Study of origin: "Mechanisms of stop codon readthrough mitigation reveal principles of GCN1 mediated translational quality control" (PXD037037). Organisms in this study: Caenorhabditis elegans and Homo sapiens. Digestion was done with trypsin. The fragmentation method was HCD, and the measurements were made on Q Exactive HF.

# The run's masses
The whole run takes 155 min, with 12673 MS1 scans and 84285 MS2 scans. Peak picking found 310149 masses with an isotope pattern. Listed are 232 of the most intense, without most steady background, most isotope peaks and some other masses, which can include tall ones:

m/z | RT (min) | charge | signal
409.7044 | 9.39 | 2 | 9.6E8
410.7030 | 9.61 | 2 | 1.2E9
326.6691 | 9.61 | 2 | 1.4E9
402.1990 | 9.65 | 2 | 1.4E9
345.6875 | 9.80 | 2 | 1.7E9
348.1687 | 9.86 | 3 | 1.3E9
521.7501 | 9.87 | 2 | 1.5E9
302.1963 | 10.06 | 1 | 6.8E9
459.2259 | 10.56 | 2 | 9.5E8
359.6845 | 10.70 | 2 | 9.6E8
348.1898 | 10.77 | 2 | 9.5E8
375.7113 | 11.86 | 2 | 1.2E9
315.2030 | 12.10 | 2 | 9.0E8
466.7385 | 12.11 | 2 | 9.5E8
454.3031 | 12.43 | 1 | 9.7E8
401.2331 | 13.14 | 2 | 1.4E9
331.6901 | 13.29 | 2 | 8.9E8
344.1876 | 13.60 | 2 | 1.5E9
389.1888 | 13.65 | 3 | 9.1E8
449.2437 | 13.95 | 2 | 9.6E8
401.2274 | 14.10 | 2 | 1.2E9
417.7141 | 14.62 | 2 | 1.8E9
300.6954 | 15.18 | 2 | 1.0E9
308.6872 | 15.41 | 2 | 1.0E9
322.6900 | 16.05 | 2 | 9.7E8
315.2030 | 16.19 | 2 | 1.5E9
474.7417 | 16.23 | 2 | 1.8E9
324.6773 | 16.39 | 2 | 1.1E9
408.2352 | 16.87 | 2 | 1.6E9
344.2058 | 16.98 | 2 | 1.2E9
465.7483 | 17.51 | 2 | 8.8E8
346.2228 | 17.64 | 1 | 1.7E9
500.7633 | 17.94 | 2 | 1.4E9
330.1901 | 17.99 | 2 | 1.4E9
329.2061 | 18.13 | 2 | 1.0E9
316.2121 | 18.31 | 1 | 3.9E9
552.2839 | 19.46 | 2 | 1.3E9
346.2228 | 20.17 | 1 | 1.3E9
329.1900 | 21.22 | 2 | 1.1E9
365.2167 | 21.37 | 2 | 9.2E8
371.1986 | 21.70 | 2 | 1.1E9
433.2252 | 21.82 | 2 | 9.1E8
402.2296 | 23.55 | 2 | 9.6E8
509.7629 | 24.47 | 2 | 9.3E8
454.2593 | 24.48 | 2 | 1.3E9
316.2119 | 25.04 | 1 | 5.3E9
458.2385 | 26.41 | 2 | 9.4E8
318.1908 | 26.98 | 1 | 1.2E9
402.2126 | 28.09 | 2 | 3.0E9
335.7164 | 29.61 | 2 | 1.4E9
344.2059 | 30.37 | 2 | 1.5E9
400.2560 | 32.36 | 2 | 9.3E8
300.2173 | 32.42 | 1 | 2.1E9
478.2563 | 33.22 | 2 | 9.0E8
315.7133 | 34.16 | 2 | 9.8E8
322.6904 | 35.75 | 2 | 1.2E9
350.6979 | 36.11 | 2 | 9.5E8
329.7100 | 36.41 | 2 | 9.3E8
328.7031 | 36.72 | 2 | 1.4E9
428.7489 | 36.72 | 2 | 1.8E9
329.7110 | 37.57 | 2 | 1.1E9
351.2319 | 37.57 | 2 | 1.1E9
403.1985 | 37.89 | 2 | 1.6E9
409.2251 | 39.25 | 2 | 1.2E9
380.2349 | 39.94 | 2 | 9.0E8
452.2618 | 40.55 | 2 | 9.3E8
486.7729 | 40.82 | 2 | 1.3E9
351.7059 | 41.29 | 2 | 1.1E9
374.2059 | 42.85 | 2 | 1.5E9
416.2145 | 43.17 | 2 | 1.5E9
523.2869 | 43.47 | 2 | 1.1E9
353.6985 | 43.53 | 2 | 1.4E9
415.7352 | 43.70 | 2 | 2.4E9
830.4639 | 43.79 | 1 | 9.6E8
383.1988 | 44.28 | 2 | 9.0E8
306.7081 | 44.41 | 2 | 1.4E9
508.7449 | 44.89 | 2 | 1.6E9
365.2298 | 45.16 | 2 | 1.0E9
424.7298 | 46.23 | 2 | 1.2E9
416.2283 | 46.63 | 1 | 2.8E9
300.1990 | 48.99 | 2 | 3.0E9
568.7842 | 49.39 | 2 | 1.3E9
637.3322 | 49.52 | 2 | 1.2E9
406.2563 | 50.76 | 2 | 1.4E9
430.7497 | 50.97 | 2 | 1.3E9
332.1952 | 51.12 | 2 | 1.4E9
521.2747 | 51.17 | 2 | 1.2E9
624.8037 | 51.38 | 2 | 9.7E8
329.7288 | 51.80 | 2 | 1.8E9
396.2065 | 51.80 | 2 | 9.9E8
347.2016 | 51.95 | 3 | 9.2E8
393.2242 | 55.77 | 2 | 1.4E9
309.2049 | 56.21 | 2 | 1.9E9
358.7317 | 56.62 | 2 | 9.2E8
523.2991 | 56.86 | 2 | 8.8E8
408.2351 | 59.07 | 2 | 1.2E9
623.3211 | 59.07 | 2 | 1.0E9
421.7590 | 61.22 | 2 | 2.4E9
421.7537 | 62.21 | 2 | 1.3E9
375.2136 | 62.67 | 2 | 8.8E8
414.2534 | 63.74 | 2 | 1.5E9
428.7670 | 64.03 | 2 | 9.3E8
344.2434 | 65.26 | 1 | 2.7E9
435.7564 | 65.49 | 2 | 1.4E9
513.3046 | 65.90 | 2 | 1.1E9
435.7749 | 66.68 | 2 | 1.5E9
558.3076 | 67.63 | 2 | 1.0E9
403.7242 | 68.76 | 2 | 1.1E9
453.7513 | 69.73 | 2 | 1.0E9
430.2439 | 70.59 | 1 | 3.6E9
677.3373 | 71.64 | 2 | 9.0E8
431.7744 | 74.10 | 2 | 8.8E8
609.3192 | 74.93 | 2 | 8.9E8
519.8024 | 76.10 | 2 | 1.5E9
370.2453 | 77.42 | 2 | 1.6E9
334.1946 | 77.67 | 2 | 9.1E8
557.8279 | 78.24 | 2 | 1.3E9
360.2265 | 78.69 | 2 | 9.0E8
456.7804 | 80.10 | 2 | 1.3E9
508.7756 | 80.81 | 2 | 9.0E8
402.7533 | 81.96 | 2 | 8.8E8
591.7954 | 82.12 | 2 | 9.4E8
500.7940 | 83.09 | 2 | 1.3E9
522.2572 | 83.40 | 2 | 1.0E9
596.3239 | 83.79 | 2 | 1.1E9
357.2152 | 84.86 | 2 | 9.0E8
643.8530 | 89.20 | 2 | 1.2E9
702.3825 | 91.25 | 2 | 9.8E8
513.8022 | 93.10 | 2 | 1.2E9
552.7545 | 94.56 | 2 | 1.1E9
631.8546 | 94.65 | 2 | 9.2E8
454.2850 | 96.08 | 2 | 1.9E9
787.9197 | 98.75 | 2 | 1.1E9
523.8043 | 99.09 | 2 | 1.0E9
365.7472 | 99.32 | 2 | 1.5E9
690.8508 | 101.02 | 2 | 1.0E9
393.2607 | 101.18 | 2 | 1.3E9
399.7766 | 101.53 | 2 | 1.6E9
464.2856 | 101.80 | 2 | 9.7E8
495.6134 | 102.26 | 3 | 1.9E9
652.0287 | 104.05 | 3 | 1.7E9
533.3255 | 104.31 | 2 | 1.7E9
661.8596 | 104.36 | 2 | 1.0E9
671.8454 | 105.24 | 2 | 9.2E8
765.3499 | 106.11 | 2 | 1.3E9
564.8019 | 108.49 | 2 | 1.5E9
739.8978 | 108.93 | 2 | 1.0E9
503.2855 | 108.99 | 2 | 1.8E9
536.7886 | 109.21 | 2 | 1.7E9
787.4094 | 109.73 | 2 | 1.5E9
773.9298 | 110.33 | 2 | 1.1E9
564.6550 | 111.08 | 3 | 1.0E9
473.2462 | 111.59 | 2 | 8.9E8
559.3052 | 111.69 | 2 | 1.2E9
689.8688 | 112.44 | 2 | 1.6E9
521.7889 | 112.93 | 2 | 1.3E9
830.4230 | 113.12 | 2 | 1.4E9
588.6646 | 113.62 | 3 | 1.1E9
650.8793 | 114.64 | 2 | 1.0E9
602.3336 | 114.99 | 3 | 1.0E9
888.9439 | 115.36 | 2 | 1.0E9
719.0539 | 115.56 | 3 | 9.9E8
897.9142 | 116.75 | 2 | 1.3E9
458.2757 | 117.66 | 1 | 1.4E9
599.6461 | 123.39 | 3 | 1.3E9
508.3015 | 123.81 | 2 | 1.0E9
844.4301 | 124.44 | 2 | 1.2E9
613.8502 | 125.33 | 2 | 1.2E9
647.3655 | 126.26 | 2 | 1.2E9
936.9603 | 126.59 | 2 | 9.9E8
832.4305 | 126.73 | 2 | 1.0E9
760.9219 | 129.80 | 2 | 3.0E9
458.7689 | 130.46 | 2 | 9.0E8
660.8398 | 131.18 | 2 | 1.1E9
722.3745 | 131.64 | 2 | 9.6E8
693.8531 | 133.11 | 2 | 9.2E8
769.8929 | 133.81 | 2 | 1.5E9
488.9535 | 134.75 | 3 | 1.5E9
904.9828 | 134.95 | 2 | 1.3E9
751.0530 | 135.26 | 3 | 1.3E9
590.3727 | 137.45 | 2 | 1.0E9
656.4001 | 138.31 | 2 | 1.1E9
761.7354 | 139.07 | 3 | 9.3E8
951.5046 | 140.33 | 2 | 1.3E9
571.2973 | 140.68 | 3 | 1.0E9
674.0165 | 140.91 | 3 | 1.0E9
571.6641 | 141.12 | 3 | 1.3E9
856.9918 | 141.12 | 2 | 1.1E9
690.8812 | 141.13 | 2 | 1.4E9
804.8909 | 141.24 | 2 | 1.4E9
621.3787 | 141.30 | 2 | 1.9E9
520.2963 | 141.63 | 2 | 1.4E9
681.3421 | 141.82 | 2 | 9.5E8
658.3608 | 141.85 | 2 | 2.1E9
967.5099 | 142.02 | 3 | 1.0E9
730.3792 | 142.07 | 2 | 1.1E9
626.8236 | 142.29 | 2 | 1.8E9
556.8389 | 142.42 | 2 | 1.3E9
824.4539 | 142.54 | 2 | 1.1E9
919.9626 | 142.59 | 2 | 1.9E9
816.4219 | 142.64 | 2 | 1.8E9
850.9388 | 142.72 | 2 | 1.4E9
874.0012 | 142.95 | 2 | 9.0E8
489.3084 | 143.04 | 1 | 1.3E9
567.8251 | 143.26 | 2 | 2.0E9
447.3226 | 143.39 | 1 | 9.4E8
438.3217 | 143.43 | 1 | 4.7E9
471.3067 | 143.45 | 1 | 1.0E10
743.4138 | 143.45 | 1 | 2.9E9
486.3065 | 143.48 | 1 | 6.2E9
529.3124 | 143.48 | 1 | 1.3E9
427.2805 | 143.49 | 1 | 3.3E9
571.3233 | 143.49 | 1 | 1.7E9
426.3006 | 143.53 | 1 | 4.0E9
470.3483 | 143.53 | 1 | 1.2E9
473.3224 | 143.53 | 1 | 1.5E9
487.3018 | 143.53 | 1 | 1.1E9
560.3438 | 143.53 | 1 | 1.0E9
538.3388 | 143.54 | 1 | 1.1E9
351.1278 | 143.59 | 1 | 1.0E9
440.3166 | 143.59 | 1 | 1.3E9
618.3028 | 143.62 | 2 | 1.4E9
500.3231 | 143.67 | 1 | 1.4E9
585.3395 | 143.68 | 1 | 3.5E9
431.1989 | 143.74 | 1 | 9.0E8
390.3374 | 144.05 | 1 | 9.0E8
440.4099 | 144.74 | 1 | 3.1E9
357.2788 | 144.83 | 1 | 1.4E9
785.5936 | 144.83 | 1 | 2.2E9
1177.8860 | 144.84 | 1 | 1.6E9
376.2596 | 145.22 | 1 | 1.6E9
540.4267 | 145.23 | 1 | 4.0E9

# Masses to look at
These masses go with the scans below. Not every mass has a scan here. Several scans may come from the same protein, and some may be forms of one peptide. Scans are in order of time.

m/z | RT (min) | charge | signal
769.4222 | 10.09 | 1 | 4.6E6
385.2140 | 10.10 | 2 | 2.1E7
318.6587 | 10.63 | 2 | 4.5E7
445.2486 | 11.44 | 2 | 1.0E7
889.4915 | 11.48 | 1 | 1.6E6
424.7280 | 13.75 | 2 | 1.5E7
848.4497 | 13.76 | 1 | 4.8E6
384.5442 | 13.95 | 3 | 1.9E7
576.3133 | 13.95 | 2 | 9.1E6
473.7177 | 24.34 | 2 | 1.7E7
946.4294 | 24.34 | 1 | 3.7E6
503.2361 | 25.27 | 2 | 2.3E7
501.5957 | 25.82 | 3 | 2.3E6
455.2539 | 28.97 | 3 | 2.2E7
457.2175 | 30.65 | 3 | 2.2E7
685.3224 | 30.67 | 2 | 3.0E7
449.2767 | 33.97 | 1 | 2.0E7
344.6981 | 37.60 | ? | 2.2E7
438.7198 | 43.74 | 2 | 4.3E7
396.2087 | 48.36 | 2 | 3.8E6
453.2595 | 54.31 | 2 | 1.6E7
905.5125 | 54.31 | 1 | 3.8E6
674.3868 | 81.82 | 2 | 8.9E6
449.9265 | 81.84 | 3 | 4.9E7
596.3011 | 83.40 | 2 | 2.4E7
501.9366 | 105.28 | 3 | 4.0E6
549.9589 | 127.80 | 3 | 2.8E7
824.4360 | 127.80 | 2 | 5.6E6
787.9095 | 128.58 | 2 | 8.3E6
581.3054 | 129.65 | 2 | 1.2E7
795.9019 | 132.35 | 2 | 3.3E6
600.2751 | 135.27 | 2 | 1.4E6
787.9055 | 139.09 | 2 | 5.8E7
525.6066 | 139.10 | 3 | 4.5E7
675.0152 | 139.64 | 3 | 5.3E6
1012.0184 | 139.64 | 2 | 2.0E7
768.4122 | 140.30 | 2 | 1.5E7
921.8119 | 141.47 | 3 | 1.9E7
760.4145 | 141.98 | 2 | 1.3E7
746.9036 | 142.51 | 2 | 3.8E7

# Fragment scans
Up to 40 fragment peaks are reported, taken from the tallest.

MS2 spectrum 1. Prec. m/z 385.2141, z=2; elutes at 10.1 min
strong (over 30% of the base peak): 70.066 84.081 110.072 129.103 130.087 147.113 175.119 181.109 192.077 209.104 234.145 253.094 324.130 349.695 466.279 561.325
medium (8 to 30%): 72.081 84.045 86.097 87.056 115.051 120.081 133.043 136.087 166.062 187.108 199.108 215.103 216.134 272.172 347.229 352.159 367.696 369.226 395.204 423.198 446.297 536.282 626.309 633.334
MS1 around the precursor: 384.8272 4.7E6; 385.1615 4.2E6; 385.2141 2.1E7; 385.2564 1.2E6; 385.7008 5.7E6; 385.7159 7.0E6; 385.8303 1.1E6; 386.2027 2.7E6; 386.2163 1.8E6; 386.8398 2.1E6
Assignment: AHDVLSK
Confidence: almost certain, 99%
From: Nucleolin homolog 1 (nucl-1, O45181)
Fragment ions:
72.081	Imm-V
84.081	Imm-K-NH3
86.097	Imm-L/I
110.072	Imm-H
129.103	y1-H2O
130.087	y1-NH3
147.113	y1
181.109	a2
187.108	int DV-CO
209.104	b2
215.103	int DV
216.134	y2-H2O
234.145	y2
253.094	int HD
324.130	b3
347.229	y3
349.695	y6^2
352.159	int HDV
395.204	a4
423.198	b4
446.297	y4
536.282	b5
561.325	y5

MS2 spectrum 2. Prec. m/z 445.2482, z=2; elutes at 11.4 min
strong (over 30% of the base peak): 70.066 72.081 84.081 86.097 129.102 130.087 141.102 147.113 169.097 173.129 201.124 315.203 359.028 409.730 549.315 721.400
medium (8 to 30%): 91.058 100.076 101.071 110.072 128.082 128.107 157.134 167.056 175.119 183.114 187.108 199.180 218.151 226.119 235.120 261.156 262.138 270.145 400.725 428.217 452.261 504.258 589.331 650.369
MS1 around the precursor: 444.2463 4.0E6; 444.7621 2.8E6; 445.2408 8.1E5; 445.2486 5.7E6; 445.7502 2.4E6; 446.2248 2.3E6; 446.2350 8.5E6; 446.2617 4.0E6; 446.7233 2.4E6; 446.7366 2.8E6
Assignment: APATPHPAK
Confidence: almost certain, 99%
From: Nucleolin homolog 1 (nucl-1, O45181)
Fragment ions:
70.066	Imm-P
84.081	Imm-K-NH3
110.072	Imm-H
129.102	y1-H2O
130.087	y1-NH3
141.102	a2
147.113	y1
169.097	b2
201.124	y2-NH3
218.151	y2
235.120	int PH
270.145	int PAT
315.203	y3
400.725	y8-H2O^2
409.730	y8^2
452.261	y4
504.258	int PATPH
549.315	y5
650.369	y6
721.400	y7

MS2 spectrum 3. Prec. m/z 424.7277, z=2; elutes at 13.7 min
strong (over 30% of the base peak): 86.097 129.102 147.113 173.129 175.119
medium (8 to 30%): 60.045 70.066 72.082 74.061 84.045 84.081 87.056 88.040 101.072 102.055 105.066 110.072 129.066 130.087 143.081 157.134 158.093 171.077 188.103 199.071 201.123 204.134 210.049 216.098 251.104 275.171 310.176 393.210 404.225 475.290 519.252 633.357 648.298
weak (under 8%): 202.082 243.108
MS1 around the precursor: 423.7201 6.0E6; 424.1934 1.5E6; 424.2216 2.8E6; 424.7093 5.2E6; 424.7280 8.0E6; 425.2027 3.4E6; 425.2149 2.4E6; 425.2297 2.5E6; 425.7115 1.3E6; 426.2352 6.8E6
Assignment: NTGTSLAGK
Confidence: almost certain, 99%
From: Isocitrate dehydrogenase [NAD] subunit, mitochondrial (idhg-2, Q95YD8)
Fragment ions:
60.045	Imm-S
74.061	Imm-T
84.081	Imm-K-NH3
86.097	Imm-L/I
87.056	a1
129.102	y1-H2O
130.087	y1-NH3
147.113	y1
188.103	a2
199.071	b2-NH3
204.134	y2
216.098	b2
275.171	y3
475.290	y5
633.357	y7

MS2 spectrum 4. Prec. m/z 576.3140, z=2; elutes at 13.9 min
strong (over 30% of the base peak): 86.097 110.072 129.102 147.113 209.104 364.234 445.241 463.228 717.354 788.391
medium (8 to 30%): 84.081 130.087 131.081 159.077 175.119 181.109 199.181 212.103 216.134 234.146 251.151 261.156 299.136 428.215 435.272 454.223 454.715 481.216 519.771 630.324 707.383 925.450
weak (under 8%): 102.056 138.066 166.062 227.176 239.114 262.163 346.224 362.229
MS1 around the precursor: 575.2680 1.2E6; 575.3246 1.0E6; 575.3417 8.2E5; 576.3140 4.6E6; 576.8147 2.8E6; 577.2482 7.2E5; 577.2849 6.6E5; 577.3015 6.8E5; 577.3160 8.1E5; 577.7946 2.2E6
Assignment: ILHASGQPNSK
Confidence: almost certain, 99%
From: Nucleolin homolog 1 (nucl-1, O45181)
Fragment ions:
84.081	Imm-K-NH3
86.097	Imm-L/I
110.072	Imm-H
129.102	y1-H2O
130.087	y1-NH3
131.081	int AS-CO
147.113	y1
159.077	int AS
181.109	int HA-CO
199.181	a2
209.104	int HA
212.103	int PN
216.134	y2-H2O
227.176	b2
234.146	y2
251.151	int LH
299.136	int PNS
346.224	b3-H2O
364.234	b3
428.215	y4-NH3
435.272	b4
445.241	y4
454.223	y9-H2O^2
454.715	y9-NH3^2
463.228	y9^2
519.771	y10^2
630.324	y6
707.383	b7
717.354	y7
788.391	y8
925.450	y9

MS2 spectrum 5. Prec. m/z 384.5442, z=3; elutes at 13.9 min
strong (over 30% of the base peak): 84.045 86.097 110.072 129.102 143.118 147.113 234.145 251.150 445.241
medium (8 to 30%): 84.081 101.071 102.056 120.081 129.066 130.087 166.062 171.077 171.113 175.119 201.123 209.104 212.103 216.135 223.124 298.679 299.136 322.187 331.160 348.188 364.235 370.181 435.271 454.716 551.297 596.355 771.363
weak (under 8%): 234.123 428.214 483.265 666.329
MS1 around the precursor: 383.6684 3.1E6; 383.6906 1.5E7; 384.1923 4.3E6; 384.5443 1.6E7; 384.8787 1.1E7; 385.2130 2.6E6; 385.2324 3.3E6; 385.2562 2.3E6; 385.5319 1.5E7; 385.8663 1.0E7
Same neutral mass as scan 4, in a different charge state and at about the same time. The peaks in common include scan 4's b3, b4, y1, y2 and y4.
Assignment: ILHASGQPNSK
Confidence: highly likely, 95%
From: Nucleolin homolog 1 (nucl-1, O45181)
Fragment ions:
84.045	Imm-Q-NH3
84.081	Imm-K-NH3
86.097	Imm-L/I
101.071	Imm-Q
110.072	Imm-H
129.102	y1-H2O
130.087	y1-NH3
147.113	y1
209.104	int HA
212.103	int PN
216.135	y2-H2O
223.124	y4^2
234.145	y2
251.150	int LH
299.136	int PNS
322.187	int LHA
331.160	y3-NH3
348.188	y3
364.235	b3
428.214	y4-NH3
435.271	b4
445.241	y4
454.716	y9-NH3^2
771.363	y8-NH3

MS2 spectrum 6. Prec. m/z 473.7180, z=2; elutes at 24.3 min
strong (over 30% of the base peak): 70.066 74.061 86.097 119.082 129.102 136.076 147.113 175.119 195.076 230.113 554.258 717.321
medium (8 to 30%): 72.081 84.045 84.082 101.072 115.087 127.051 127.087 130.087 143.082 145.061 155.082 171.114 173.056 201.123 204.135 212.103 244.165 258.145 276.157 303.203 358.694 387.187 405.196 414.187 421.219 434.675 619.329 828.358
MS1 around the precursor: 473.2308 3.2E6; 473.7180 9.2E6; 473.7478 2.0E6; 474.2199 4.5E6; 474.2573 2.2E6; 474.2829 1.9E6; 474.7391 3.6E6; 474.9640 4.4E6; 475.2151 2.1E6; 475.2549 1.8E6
Assignment: TQYTRYD
Confidence: highly likely, 90%
From: NADH dehydrogenase [ubiquinone] 1 subunit C2 (nduc-2, Q9BL33)
Fragment ions:
74.061	a1
84.045	Imm-Q-NH3
101.072	Imm-Q
136.076	Imm-Y
212.103	b2-H2O
230.113	b2
414.187	y6-H2O^2
421.219	int YTR
554.258	y4
717.321	y5
828.358	y6-NH3

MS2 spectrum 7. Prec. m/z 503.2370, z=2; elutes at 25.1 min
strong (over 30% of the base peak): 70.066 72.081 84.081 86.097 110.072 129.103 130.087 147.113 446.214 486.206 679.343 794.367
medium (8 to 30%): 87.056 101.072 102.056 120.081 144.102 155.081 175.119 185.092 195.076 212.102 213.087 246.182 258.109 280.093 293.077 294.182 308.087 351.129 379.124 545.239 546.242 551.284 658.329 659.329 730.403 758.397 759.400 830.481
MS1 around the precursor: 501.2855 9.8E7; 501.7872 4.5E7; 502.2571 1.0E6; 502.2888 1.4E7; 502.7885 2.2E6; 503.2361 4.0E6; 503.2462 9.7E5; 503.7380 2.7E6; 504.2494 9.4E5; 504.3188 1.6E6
Assignment: NPDGAEQFK
Confidence: almost certain, 99%
From: DNaJ domain (Prokaryotic heat shock protein) (dnj-12, O45502)
Fragment ions:
70.066	Imm-P
84.081	Imm-K-NH3
87.056	a1
101.072	Imm-Q
102.056	Imm-E
120.081	Imm-F
129.103	y1-H2O
130.087	y1-NH3
147.113	y1
195.076	b2-NH3
212.102	b2
258.109	int GAE
294.182	y2
446.214	y8^2
551.284	y4
679.343	y6
794.367	y7

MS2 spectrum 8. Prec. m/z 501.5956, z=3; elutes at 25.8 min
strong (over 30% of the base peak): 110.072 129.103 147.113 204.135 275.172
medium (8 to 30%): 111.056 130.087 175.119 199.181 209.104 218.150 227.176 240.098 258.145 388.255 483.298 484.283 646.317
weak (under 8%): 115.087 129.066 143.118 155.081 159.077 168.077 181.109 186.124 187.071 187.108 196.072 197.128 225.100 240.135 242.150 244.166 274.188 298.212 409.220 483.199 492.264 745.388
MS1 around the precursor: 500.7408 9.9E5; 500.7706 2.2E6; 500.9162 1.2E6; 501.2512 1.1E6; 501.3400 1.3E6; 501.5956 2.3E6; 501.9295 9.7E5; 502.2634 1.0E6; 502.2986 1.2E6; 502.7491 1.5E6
Assignment: HSIAHPSQAQLADK
Confidence: about even, 60%
From: UNC93-like protein MFSD11 (CELE_Y11D7A.3, Q9XWR7), if the peptide is right
Fragment ions:
110.072	Imm-H
129.103	y1-H2O
130.087	y1-NH3
147.113	y1
225.100	b2
409.220	b4

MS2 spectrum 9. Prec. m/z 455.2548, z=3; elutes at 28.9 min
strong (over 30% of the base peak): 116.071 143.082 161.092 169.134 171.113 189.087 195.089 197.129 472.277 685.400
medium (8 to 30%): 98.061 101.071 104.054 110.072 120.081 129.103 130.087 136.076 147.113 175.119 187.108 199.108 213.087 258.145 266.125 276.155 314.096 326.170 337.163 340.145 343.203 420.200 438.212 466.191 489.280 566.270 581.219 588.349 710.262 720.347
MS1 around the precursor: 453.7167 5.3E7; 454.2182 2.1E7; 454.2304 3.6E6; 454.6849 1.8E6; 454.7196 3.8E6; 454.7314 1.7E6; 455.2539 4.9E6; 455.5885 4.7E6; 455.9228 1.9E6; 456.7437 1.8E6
Assignment: GHAATQLPVK[Carboxymethyl]QR
Confidence: more likely than not, 75%
From: Large ribosomal subunit protein eL36 (rpl-36, P49181), if the peptide is right
Fragment ions:
101.071	Imm-Q
110.072	Imm-H
175.119	y1
195.089	b2
266.125	b3
337.163	b4
343.203	y5^2
420.200	b5-H2O
438.212	b5
489.280	y3
566.270	b6
588.349	y4
685.400	y5

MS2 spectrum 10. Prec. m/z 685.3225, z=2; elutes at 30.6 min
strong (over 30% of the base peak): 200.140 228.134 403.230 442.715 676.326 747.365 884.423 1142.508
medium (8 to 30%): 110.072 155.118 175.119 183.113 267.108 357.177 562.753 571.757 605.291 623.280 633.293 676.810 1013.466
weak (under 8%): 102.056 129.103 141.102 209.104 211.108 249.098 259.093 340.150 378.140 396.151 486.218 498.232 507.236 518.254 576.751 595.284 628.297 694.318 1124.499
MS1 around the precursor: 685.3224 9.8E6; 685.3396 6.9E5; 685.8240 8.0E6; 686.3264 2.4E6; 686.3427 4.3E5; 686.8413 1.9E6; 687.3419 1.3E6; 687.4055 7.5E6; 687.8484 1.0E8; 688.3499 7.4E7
Assignment: NIEEHAASDVER
Confidence: almost certain, 99%
From: Rab8 (rab-8, G5EFC1)
Fragment ions:
102.056	Imm-E
110.072	Imm-H
175.119	y1
200.140	a2
209.104	int HA
211.108	b2-NH3
228.134	b2
249.098	int EH-H2O
259.093	int EE
267.108	int EH
340.150	b3-NH3
357.177	b3
378.140	int EEH-H2O
396.151	int EEH
403.230	y3
442.715	y8^2
486.218	b4
498.232	y9-H2O^2
507.236	y9^2
518.254	y4
562.753	y10-H2O^2
571.757	y10^2
595.284	a5
605.291	y5
623.280	b5
628.297	y11^2
676.326	y6
676.810	prec-NH3^2
694.318	b6
747.365	y7
884.423	y8
1013.466	y9
1124.499	y10-H2O
1142.508	y10

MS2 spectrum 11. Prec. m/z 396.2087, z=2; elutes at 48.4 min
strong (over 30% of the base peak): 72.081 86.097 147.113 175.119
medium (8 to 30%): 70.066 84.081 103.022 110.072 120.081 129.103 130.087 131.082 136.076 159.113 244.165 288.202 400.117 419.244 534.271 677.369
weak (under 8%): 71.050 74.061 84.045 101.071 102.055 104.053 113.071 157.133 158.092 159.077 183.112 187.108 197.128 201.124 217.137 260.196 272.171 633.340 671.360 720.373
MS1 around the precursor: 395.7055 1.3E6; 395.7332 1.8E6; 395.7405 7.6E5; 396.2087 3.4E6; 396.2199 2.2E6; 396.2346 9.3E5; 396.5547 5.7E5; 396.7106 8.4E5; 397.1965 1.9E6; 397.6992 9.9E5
Assignment: ASVDMLR
Confidence: almost certain, 99%
From: Isocitrate dehydrogenase [NAD] subunit, mitochondrial (idhg-2, Q95YD8)
Fragment ions:
72.081	Imm-V
86.097	Imm-L/I
104.053	Imm-M
131.082	a2
158.092	y1-NH3
159.077	b2
159.113	int SV-CO
175.119	y1
187.108	int SV
288.202	y2
419.244	y3
534.271	y4
633.340	y5
720.373	y6

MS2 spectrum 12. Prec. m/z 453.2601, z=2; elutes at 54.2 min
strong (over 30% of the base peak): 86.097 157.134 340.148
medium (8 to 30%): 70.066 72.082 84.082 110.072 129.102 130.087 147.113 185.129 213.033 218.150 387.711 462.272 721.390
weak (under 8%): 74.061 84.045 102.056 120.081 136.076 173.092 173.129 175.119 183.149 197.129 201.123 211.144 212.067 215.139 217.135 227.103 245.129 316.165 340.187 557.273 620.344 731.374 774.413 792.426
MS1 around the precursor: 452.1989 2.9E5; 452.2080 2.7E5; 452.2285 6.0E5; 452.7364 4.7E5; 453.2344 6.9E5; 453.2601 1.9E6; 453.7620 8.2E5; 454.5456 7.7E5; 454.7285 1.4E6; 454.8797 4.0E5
Assignment: LATGTPFAK
Confidence: almost certain, 99%
From: Nucleolin homolog 1 (nucl-1, O45181)
Fragment ions:
70.066	Imm-P
74.061	Imm-T
84.082	Imm-K-NH3
86.097	Imm-L/I
120.081	Imm-F
129.102	y1-H2O
130.087	y1-NH3
147.113	y1
157.134	a2
173.092	int AT
185.129	b2
201.123	y2-NH3
217.135	int PF-CO
218.150	y2
245.129	int PF
316.165	int PFA
387.711	y8-H2O^2
462.272	y4
620.344	y6
721.390	y7
774.413	y8-H2O
792.426	y8

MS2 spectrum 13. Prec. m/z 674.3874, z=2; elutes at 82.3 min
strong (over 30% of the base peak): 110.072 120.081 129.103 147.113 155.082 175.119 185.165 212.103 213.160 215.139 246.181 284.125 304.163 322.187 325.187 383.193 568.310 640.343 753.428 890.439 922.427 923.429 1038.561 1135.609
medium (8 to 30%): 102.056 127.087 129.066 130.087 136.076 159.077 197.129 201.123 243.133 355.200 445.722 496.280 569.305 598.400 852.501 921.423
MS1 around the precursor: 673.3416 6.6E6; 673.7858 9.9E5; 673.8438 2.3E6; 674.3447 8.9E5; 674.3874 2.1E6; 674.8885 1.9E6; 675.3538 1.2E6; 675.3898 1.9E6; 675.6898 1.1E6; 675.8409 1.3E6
Assignment: VLPGEVIAHADVK
Confidence: almost certain, 99%
From: DNaJ domain (Prokaryotic heat shock protein) (dnj-12, O45502)
Fragment ions:
102.056	Imm-E
110.072	Imm-H
127.087	int PG-CO
129.103	y1-H2O
130.087	y1-NH3
147.113	y1
155.082	int PG
185.165	a2
213.160	b2
246.181	y2
284.125	int PGE
322.187	int IAH
383.193	int PGEV
496.280	b5
568.310	y11^2
569.305	y5
640.343	y6
753.428	y7
852.501	y8
1038.561	y10
1135.609	y11

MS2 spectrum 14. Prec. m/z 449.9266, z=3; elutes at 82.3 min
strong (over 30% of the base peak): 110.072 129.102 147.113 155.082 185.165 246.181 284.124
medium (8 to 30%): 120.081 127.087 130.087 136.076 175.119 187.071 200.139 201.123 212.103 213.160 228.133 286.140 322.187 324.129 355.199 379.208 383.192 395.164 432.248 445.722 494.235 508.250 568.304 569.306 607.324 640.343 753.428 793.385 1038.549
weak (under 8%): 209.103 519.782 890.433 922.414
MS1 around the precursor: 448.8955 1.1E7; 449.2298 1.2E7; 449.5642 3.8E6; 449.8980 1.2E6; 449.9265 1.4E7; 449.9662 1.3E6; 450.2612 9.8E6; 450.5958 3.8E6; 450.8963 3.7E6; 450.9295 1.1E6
The same neutral mass as scan 13, in a different charge state and at about the same time. Recurring here: that scan's b2, y1, y2, y5, y6, y7, y10 and y11^2.
Assignment: VLPGEVIAHADVK
Confidence: almost certain, 99%
From: DNaJ domain (Prokaryotic heat shock protein) (dnj-12, O45502)
Fragment ions:
110.072	Imm-H
127.087	int PG-CO
129.102	y1-H2O
130.087	y1-NH3
147.113	y1
155.082	int PG
185.165	a2
187.071	int GE
209.103	int AH
213.160	b2
246.181	y2
284.124	int PGE
286.140	int GEV
322.187	int IAH
324.129	int HAD
379.208	y11^3
383.192	int PGEV
432.248	y4
519.782	y10^2
568.304	y11^2
569.306	y5
640.343	y6
753.428	y7
1038.549	y10

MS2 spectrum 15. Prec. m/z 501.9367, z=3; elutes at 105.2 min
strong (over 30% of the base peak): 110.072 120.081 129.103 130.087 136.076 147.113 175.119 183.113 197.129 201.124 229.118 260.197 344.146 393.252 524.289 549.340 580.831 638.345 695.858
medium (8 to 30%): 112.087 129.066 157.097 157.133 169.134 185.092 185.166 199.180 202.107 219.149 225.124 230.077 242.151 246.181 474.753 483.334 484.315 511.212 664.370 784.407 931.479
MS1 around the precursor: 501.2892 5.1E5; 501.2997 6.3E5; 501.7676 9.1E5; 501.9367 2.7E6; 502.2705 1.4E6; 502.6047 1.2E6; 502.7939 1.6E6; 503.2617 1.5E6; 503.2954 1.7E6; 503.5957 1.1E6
Assignment: IDDIVFNLENRR
Confidence: almost certain, 99%
From: 1,4-alpha-glucan branching enzyme (CELE_T04A8.7, Q22137)
Fragment ions:
112.087	Imm-R-NH3
120.081	Imm-F
175.119	y1
201.124	a2
229.118	b2
344.146	b3
474.753	y7^2
524.289	y8^2
580.831	y9^2
638.345	y10^2
695.858	y11^2
784.407	y6-NH3
931.479	y7-NH3

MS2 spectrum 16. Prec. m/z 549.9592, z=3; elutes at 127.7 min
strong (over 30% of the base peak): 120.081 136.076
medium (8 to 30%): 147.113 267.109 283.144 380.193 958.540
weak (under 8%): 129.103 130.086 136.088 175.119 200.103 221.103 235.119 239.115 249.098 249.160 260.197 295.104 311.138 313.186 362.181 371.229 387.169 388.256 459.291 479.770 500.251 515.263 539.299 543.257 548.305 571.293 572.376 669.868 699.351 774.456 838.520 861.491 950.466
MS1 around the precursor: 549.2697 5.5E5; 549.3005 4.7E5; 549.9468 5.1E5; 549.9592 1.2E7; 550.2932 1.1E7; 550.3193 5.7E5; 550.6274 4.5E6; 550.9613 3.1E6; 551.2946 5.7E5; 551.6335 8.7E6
Assignment: FYLEHPSAMLAQLK
Confidence: almost certain, 99%
From: Lipoamide acyltransferase component of branched-chain alpha-keto acid dehydrogenase complex, mitochondrial (dbt-1, Q23571)
Fragment ions:
120.081	Imm-F
129.103	y1-H2O
130.086	y1-NH3
136.076	Imm-Y
147.113	y1
200.103	int AQ
235.119	int HP
239.115	int EH-CO
249.098	int EH-H2O
260.197	y2
267.109	int EH
283.144	a2
311.138	b2
313.186	int LAQ
362.181	int LEH-H2O
371.229	y3-NH3
380.193	int LEH
387.169	int PSAM
388.256	y3
459.291	y4
479.770	y9^2
500.251	int PSAML
539.299	y10-H2O^2
543.257	int YLEH
548.305	y10^2
571.293	int PSAMLA
572.376	y5
774.456	y7
861.491	y8
958.540	y9

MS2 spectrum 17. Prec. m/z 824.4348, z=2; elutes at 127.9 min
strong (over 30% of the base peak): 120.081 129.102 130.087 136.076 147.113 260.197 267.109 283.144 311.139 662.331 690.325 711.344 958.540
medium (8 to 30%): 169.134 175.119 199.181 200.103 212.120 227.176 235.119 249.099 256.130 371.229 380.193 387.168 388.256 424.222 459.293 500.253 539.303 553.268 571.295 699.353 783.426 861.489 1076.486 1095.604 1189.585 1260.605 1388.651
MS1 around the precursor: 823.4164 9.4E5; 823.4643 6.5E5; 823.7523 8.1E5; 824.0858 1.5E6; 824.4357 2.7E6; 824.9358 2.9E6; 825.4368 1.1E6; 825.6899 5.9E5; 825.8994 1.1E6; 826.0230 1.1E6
The same neutral mass as scan 16, in a different charge state and at about the same time. Recurring here: scan 16's b2, y1, y2, y3, y4, y8 and y9.
Assignment: FYLEHPSAMLAQLK
Confidence: almost certain, 99%
From: Lipoamide acyltransferase component of branched-chain alpha-keto acid dehydrogenase complex, mitochondrial (dbt-1, Q23571)
Fragment ions:
120.081	Imm-F
129.102	y1-H2O
130.087	y1-NH3
136.076	Imm-Y
147.113	y1
200.103	int AQ
235.119	int HP
249.099	int EH-H2O
256.130	int PSA
260.197	y2
267.109	int EH
283.144	a2
311.139	b2
371.229	y3-NH3
380.193	int LEH
387.168	int PSAM
388.256	y3
424.222	b3
459.293	y4
500.253	int PSAML
539.303	y10-H2O^2
553.268	b4
571.295	int PSAMLA
662.331	a5
690.325	b5
861.489	y8
958.540	y9
1076.486	b9
1095.604	y10
1260.605	b11

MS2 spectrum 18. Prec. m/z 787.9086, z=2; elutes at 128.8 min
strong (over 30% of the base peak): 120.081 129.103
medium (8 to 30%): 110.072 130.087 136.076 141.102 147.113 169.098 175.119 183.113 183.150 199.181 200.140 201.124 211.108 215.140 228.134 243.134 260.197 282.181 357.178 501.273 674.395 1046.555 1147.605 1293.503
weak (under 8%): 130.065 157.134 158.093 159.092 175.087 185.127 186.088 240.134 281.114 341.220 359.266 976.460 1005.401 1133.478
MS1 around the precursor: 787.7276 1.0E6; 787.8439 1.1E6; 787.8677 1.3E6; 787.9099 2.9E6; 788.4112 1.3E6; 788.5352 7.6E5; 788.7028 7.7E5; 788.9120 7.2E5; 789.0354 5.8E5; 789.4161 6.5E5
Assignment: LENATGSEVWEVLK
Confidence: almost certain, 99%
From: RAD50-interacting protein 1 (CELE_Y49E10.21, E1B6W2)
Fragment ions:
129.103	y1-H2O
130.087	y1-NH3
147.113	y1
159.092	Imm-W
215.140	a2
243.134	b2
260.197	y2
357.178	b3
359.266	y3
674.395	y5
1046.555	y9
1147.605	y10

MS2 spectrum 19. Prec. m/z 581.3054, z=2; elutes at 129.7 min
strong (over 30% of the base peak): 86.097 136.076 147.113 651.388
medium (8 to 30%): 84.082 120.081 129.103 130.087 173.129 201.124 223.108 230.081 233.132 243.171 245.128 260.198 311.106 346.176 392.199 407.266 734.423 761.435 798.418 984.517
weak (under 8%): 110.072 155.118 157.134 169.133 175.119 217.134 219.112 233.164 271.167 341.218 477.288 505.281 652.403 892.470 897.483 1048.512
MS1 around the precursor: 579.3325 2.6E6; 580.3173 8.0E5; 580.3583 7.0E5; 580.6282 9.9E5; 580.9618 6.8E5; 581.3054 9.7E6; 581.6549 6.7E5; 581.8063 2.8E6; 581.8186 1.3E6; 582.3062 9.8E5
Assignment: LSYM[Oxidation]PFFIK
Confidence: almost certain, 99%
From: Lipoamide acyltransferase component of branched-chain alpha-keto acid dehydrogenase complex, mitochondrial (dbt-1, Q23571)
Fragment ions:
84.082	Imm-K-NH3
86.097	Imm-L/I
120.081	Imm-F
129.103	y1-H2O
130.087	y1-NH3
136.076	Imm-Y
147.113	y1
173.129	a2
201.124	b2
217.134	int PF-CO
243.171	y2-NH3
245.128	int PF
260.198	y2
311.106	int YM[Oxidation]
346.176	b3-H2O
392.199	int PFF
407.266	y3
505.281	int PFFI
651.388	y5
734.423	y6-CH4SO
798.418	y6
897.483	y7-CH4SO
984.517	y8-CH4SO
1048.512	y8

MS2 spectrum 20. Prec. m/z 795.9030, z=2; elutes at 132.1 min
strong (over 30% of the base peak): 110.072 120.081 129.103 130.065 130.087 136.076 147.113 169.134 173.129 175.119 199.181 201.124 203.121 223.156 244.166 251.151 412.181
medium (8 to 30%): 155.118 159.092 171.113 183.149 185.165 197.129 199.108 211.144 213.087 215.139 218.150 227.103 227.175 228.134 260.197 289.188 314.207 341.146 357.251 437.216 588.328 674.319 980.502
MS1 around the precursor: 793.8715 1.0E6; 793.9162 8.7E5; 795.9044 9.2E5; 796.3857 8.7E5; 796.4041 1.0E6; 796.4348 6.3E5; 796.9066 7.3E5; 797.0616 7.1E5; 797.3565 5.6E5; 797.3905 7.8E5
Assignment: HLADPFTW[Oxidation]SYPLK
Confidence: less likely, 30%
Competing matches: HLADP[Oxidation]FTWSYPLK (less likely, 10%)
The doubt is over which residue is modified.
From: NADH dehydrogenase [ubiquinone] 1 subunit C2 (nduc-2, Q9BL33), if the peptide is right
Fragment ions (best match):
110.072	Imm-H
120.081	Imm-F
129.103	y1-H2O
130.087	y1-NH3
136.076	Imm-Y
147.113	y1
159.092	Imm-W
223.156	a2
251.151	b2
260.197	y2
357.251	y3
437.216	b4

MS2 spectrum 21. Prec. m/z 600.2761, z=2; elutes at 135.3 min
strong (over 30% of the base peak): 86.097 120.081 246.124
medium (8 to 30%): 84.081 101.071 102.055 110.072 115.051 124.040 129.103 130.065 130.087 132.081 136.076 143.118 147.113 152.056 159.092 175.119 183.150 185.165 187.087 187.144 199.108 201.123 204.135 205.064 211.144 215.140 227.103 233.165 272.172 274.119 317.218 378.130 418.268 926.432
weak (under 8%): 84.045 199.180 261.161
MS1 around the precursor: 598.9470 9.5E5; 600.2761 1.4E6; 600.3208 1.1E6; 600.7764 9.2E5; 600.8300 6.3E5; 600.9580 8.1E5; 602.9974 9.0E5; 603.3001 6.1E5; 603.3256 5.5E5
Assignment: SWDDFMTLGK
Confidence: almost certain, 99%
From: Apoptosis regulator ced-9 (ced-9, P41958)
Fragment ions:
84.081	Imm-K-NH3
86.097	Imm-L/I
120.081	Imm-F
129.103	y1-H2O
130.087	y1-NH3
147.113	y1
159.092	Imm-W
187.144	int TL-CO
204.135	y2
215.140	int TL
246.124	a2
274.119	b2
317.218	y3
378.130	int DDF
418.268	y4
926.432	y8

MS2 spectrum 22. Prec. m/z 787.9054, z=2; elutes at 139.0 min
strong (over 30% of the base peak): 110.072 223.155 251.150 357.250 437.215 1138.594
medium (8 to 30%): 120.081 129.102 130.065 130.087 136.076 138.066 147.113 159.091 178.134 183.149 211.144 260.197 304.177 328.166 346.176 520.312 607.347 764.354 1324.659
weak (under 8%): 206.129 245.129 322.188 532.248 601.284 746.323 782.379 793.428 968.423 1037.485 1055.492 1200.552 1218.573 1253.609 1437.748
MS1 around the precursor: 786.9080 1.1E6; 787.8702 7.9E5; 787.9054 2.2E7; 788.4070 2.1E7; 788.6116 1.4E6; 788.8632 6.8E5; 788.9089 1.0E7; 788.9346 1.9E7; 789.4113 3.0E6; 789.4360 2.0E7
Assignment: HLADPFTWSYPLK
Confidence: almost certain, 99%
From: NADH dehydrogenase [ubiquinone] 1 subunit C2 (nduc-2, Q9BL33)
Fragment ions:
110.072	Imm-H
120.081	Imm-F
129.102	y1-H2O
130.087	y1-NH3
136.076	Imm-Y
147.113	y1
159.091	Imm-W
183.149	int PL-CO
211.144	int PL
223.155	a2
245.129	int PF
251.150	b2
260.197	y2
304.177	b3-H2O
322.188	b3
328.166	int PFT-H2O
346.176	int PFT
357.250	y3
437.215	b4
520.312	y4
607.347	y5
782.379	b7
793.428	y6
1037.485	b9-H2O
1055.492	b9
1138.594	y9
1200.552	b10-H2O
1253.609	y10
1324.659	y11
1437.748	y12

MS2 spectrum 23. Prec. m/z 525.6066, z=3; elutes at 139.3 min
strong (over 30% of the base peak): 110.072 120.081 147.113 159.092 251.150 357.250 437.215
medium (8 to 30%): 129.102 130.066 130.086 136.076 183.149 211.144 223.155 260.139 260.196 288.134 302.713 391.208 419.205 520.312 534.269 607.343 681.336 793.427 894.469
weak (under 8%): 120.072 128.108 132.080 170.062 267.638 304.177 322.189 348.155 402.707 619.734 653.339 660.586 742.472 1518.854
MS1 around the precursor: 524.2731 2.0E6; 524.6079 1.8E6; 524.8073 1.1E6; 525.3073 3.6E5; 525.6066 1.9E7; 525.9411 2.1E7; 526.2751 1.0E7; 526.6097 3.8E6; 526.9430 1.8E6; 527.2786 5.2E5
Same neutral mass as scan 22, at another charge and at about the same time. Shared peaks include scan 22's b3, b4, y1, y2, y3, y4, y5 and y6.
Assignment: HLADPFTWSYPLK
Confidence: almost certain, 99%
From: NADH dehydrogenase [ubiquinone] 1 subunit C2 (nduc-2, Q9BL33)
Fragment ions:
110.072	Imm-H
120.081	Imm-F
129.102	y1-H2O
130.086	y1-NH3
136.076	Imm-Y
147.113	y1
159.092	Imm-W
183.149	int PL-CO
211.144	int PL
223.155	a2
251.150	b2
260.139	int TW-CO
260.196	y2
267.638	b5^2
288.134	int TW
304.177	y5^2
322.189	b3
348.155	int SYP
357.250	y3
419.205	b4-H2O
437.215	b4
520.312	y4
534.269	b5
607.343	y5
653.339	a6
681.336	b6
793.427	y6
894.469	y7

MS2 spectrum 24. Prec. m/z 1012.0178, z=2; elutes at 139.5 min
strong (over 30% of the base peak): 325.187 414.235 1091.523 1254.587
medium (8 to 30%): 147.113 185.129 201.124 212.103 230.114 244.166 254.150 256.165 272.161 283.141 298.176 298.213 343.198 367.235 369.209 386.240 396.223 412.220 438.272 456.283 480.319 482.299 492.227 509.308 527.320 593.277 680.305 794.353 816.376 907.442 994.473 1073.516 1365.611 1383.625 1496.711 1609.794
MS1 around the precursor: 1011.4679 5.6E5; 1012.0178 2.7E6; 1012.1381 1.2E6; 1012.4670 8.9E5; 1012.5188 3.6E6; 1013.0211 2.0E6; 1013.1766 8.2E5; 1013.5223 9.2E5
Assignment: AASLALLEYPSLNSTTDEK
Confidence: almost certain, 99%
From: Lipoamide acyltransferase component of branched-chain alpha-keto acid dehydrogenase complex, mitochondrial (dbt-1, Q23571)
Fragment ions:
147.113	y1
185.129	int LA
201.124	int SL
212.103	b3-H2O
230.114	b3
254.150	int ASL-H2O
272.161	int ASL
298.176	int PSL
298.213	int LAL
325.187	b4-H2O
343.198	b4
386.240	a5
396.223	b5-H2O
412.220	int PSLN
414.235	b5
492.227	y4
509.308	b6-H2O
527.320	b6
593.277	y5
680.305	y6
794.353	y7
907.442	y8
994.473	y9
1073.516	y10-H2O
1091.523	y10
1254.587	y11
1365.611	y12-H2O
1383.625	y12
1496.711	y13
1609.794	y14

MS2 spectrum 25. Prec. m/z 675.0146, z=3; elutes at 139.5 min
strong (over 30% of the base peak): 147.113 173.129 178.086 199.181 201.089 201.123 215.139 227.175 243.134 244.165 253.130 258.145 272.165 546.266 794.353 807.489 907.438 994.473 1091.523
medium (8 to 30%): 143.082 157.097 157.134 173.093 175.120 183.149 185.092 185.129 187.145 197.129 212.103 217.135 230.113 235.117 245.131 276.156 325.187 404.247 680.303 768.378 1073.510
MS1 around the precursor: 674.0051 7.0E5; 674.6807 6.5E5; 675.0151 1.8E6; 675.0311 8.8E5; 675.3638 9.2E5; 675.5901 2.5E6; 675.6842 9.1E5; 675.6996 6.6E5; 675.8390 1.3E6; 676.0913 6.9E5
The same neutral mass as scan 24, at another charge and at about the same time. The peaks in common include that scan's b3, y1, y6, y7, y8, y9 and y10.
Assignment: AASLALLEYPSLNSTTDEK
Confidence: almost certain, 99%
From: Lipoamide acyltransferase component of branched-chain alpha-keto acid dehydrogenase complex, mitochondrial (dbt-1, Q23571)
Fragment ions:
143.082	b2
147.113	y1
212.103	b3-H2O
230.113	b3
258.145	y2-H2O
276.156	y2
325.187	b4-H2O
546.266	y10^2
680.303	y6
794.353	y7
907.438	y8
994.473	y9
1073.510	y10-H2O
1091.523	y10

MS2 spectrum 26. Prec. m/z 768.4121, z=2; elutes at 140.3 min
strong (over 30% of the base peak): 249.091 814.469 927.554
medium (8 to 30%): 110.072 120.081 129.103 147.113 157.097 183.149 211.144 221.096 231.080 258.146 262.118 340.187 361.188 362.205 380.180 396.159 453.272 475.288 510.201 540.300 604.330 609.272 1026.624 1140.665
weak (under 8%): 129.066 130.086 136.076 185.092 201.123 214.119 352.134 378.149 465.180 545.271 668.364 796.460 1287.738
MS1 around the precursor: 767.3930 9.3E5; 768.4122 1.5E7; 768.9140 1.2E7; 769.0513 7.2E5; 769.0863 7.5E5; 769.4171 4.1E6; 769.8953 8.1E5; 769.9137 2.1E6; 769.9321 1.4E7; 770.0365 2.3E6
Assignment: M[Oxidation]TFNVIPLELSQK
Confidence: almost certain, 99%
From: L51_S25_CI-B8 domain-containing protein (CELE_Y54G11A.17, C0Z3L6)
Fragment ions:
120.081	Imm-F
129.103	y1-H2O
130.086	y1-NH3
147.113	y1
183.149	int IP-CO
185.092	b2-CH4SO
201.123	int LS
211.144	int IP
214.119	int NV
221.096	a2
231.080	b2-H2O
249.091	b2
258.146	y2-NH3
262.118	int FN
340.187	int PLE
361.188	int FNV
362.205	y3
378.149	b3-H2O
396.159	b3
453.272	int IPLE
475.288	y4
510.201	b4
540.300	int PLELS
545.271	b5-CH4SO
604.330	y5
609.272	b5
668.364	int PLELSQ
796.460	y7-H2O
814.469	y7
927.554	y8
1026.624	y9
1140.665	y10
1287.738	y11

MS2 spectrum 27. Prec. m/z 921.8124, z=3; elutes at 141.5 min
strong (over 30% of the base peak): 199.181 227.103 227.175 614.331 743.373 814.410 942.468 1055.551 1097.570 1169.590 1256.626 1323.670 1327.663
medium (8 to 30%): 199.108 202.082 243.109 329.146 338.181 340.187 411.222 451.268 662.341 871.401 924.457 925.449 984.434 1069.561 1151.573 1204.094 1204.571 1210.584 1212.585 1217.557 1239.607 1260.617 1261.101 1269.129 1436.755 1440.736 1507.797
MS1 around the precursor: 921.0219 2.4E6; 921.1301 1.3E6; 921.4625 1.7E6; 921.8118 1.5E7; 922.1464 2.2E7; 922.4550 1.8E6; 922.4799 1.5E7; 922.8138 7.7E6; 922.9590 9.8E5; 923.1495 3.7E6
Assignment: LLLNGDRWEPELASNLQAEYLYR
Confidence: almost certain, 99%
From: Probable NADH dehydrogenase [ubiquinone] iron-sulfur protein 8, mitochondrial (ndus-8, Q22619)
Fragment ions:
199.108	int EP-CO
199.181	a2
202.082	int SN
227.103	int EP
227.175	b2
329.146	int QAE
338.181	y2
340.187	int PEL
411.222	int PELA
451.268	y3
614.331	y4
662.341	b11^2
743.373	y5
814.410	y6
924.457	y7-H2O
925.449	y7-NH3
942.468	y7
1055.551	y8
1097.570	b9
1151.573	y9-H2O
1169.590	y9
1212.585	y20^2
1239.607	y10-NH3
1256.626	y10
1260.617	y21-NH3^2
1269.129	y21^2
1323.670	b11
1327.663	y11
1436.755	b12
1440.736	y12
1507.797	b13

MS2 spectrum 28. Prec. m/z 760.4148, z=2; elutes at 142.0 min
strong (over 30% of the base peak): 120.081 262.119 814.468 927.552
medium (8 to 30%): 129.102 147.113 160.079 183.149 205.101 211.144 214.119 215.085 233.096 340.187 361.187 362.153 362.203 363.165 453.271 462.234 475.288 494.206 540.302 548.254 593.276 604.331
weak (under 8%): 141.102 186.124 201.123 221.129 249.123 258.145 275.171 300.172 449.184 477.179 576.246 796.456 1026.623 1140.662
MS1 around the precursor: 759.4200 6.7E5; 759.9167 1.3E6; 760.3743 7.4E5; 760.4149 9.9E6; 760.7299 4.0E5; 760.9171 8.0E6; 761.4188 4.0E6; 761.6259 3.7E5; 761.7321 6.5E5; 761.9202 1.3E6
Against scan 26, this peptide measures about 15.99 Da lighter. Recurring here: scan 26's y1, y3, y4, y5, y7, y8, y9 and y10. Shifted by that mass: scan 26's b2 to 233.096, b4 to 494.206, b5 to 593.276.
Assignment: MTFNVIPLELSQK
Confidence: almost certain, 99%
From: L51_S25_CI-B8 domain-containing protein (CELE_Y54G11A.17, C0Z3L6)
Fragment ions:
120.081	Imm-F
129.102	y1-H2O
147.113	y1
183.149	int IP-CO
186.124	int NV-CO
201.123	int LS
205.101	a2
211.144	int IP
214.119	int NV
215.085	b2-H2O
221.129	int TF-CO
233.096	b2
249.123	int TF
258.145	y2-NH3
262.119	int FN
275.171	y2
340.187	int PLE
361.187	int FNV
362.153	b3-H2O
362.203	y3
363.165	int TFN
453.271	int IPLE
462.234	int TFNV
475.288	y4
477.179	b4-NH3
494.206	b4
540.302	int PLELS
576.246	b5-NH3
593.276	b5
604.331	y5
796.456	y7-H2O
814.468	y7
927.552	y8
1026.623	y9
1140.662	y10

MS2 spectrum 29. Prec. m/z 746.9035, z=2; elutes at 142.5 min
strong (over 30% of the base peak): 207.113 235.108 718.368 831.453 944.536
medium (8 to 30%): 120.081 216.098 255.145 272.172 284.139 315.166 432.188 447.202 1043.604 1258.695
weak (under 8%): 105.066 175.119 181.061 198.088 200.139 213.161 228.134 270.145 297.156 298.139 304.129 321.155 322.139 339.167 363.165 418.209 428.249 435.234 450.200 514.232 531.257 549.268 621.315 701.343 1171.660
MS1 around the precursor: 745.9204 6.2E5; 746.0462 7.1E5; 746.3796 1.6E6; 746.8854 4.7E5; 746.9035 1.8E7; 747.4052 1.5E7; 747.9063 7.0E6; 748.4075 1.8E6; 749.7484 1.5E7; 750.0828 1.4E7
Assignment: SFSQVLLPWYPR
Confidence: almost certain, 99%
From: NADH dehydrogenase [ubiquinone] 1 subunit C2 (nduc-2, Q9BL33)
Fragment ions:
120.081	Imm-F
175.119	y1
198.088	int SQ-H2O
200.139	int QV-CO
207.113	a2
213.161	int VL
216.098	int SQ
228.134	int QV
235.108	b2
255.145	y2-NH3
272.172	y2
284.139	int PW
297.156	int SQV-H2O
304.129	b3-H2O
315.166	int SQV
322.139	b3
363.165	int FSQ
418.209	y3-NH3
428.249	int SQVL
432.188	b4-H2O
435.234	y3
447.202	int PWY
450.200	b4
531.257	b5-H2O
549.268	b5
621.315	y4
701.343	y5-NH3
718.368	y5
831.453	y6
944.536	y7
1043.604	y8
1171.660	y9
1258.695	y10

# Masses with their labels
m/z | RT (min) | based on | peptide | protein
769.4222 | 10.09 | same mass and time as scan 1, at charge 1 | AHDVLSK | nucl-1
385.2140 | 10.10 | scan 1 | AHDVLSK | nucl-1
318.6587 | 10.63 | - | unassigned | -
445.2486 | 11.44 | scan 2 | APATPHPAK | nucl-1
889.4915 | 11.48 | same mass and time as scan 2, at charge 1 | APATPHPAK | nucl-1
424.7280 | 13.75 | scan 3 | NTGTSLAGK | idhg-2
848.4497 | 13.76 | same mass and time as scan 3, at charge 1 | NTGTSLAGK | idhg-2
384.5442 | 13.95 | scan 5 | ILHASGQPNSK | nucl-1
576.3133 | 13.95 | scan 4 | ILHASGQPNSK | nucl-1
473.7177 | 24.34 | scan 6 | TQYTRYD | nduc-2
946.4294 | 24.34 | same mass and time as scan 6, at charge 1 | TQYTRYD | nduc-2
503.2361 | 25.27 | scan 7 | NPDGAEQFK | dnj-12
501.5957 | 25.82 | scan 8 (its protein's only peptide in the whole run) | HSIAHPSQAQLADK (uncertain) | UNC93-like protein MFSD11 (Q9XWR7), if the peptide is right (rests on one peptide)
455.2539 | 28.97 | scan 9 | GHAATQLPVK[Carboxymethyl]QR (uncertain) | rpl-36, if the peptide is right
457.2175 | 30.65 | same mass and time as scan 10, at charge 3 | NIEEHAASDVER | rab-8
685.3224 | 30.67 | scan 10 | NIEEHAASDVER | rab-8
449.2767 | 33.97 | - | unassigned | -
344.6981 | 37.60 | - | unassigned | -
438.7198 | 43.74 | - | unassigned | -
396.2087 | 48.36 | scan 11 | ASVDMLR | idhg-2
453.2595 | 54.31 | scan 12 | LATGTPFAK | nucl-1
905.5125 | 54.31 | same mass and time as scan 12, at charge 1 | LATGTPFAK | nucl-1
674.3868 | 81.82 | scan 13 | VLPGEVIAHADVK | dnj-12
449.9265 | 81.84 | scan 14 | VLPGEVIAHADVK | dnj-12
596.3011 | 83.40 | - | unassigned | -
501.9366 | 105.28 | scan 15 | IDDIVFNLENRR | 1,4-alpha-glucan branching enzyme (Q22137)
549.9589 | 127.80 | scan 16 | FYLEHPSAMLAQLK | dbt-1
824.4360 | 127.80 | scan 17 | FYLEHPSAMLAQLK | dbt-1
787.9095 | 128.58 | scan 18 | LENATGSEVWEVLK | RAD50-interacting protein 1 (E1B6W2)
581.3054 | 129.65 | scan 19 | LSYM[Oxidation]PFFIK | dbt-1
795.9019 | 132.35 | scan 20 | HLADPFTW[Oxidation]SYPLK (only a guess) | nduc-2, if the peptide is right
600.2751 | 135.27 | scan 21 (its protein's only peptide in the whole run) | SWDDFMTLGK | ced-9 (rests on one peptide)
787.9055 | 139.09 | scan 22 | HLADPFTWSYPLK | nduc-2
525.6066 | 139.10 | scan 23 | HLADPFTWSYPLK | nduc-2
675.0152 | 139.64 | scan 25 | AASLALLEYPSLNSTTDEK | dbt-1
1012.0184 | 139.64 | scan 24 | AASLALLEYPSLNSTTDEK | dbt-1
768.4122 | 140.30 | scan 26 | M[Oxidation]TFNVIPLELSQK | L51_S25_CI-B8 domain-containing protein (C0Z3L6)
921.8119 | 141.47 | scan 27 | LLLNGDRWEPELASNLQAEYLYR | ndus-8
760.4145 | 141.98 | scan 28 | MTFNVIPLELSQK | L51_S25_CI-B8 domain-containing protein (C0Z3L6)
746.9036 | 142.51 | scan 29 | SFSQVLLPWYPR | nduc-2

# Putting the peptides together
- Scans 1, 2, 4, 5 and 12: 4 peptides of Nucleolin homolog 1 (nucl-1, O45181). These scans cover residues 211-219, 355-363, 601-607 and 666-676 of its 798 residues.
- Scans 3 and 11: 2 peptides of Isocitrate dehydrogenase [NAD] subunit, mitochondrial (idhg-2, Q95YD8). These scans cover residues 292-300 and 311-317 of its 373 residues.
- Scans 6, 22, 23 and 29: 3 peptides of NADH dehydrogenase [ubiquinone] 1 subunit C2 (nduc-2, Q9BL33). These scans cover residues 27-39, 120-131 and 133-139 of its 139 residues. Scan 20 may belong here too.
- Scans 7, 13 and 14: 2 peptides of DNaJ domain (Prokaryotic heat shock protein) (dnj-12, O45502). These scans cover residues 38-46 and 291-303 of its 402 residues.
- Scans 16, 17, 19, 24 and 25: 3 peptides of Lipoamide acyltransferase component of branched-chain alpha-keto acid dehydrogenase complex, mitochondrial (dbt-1, Q23571). These scans cover residues 271-298 and 435-448 of its 448 residues.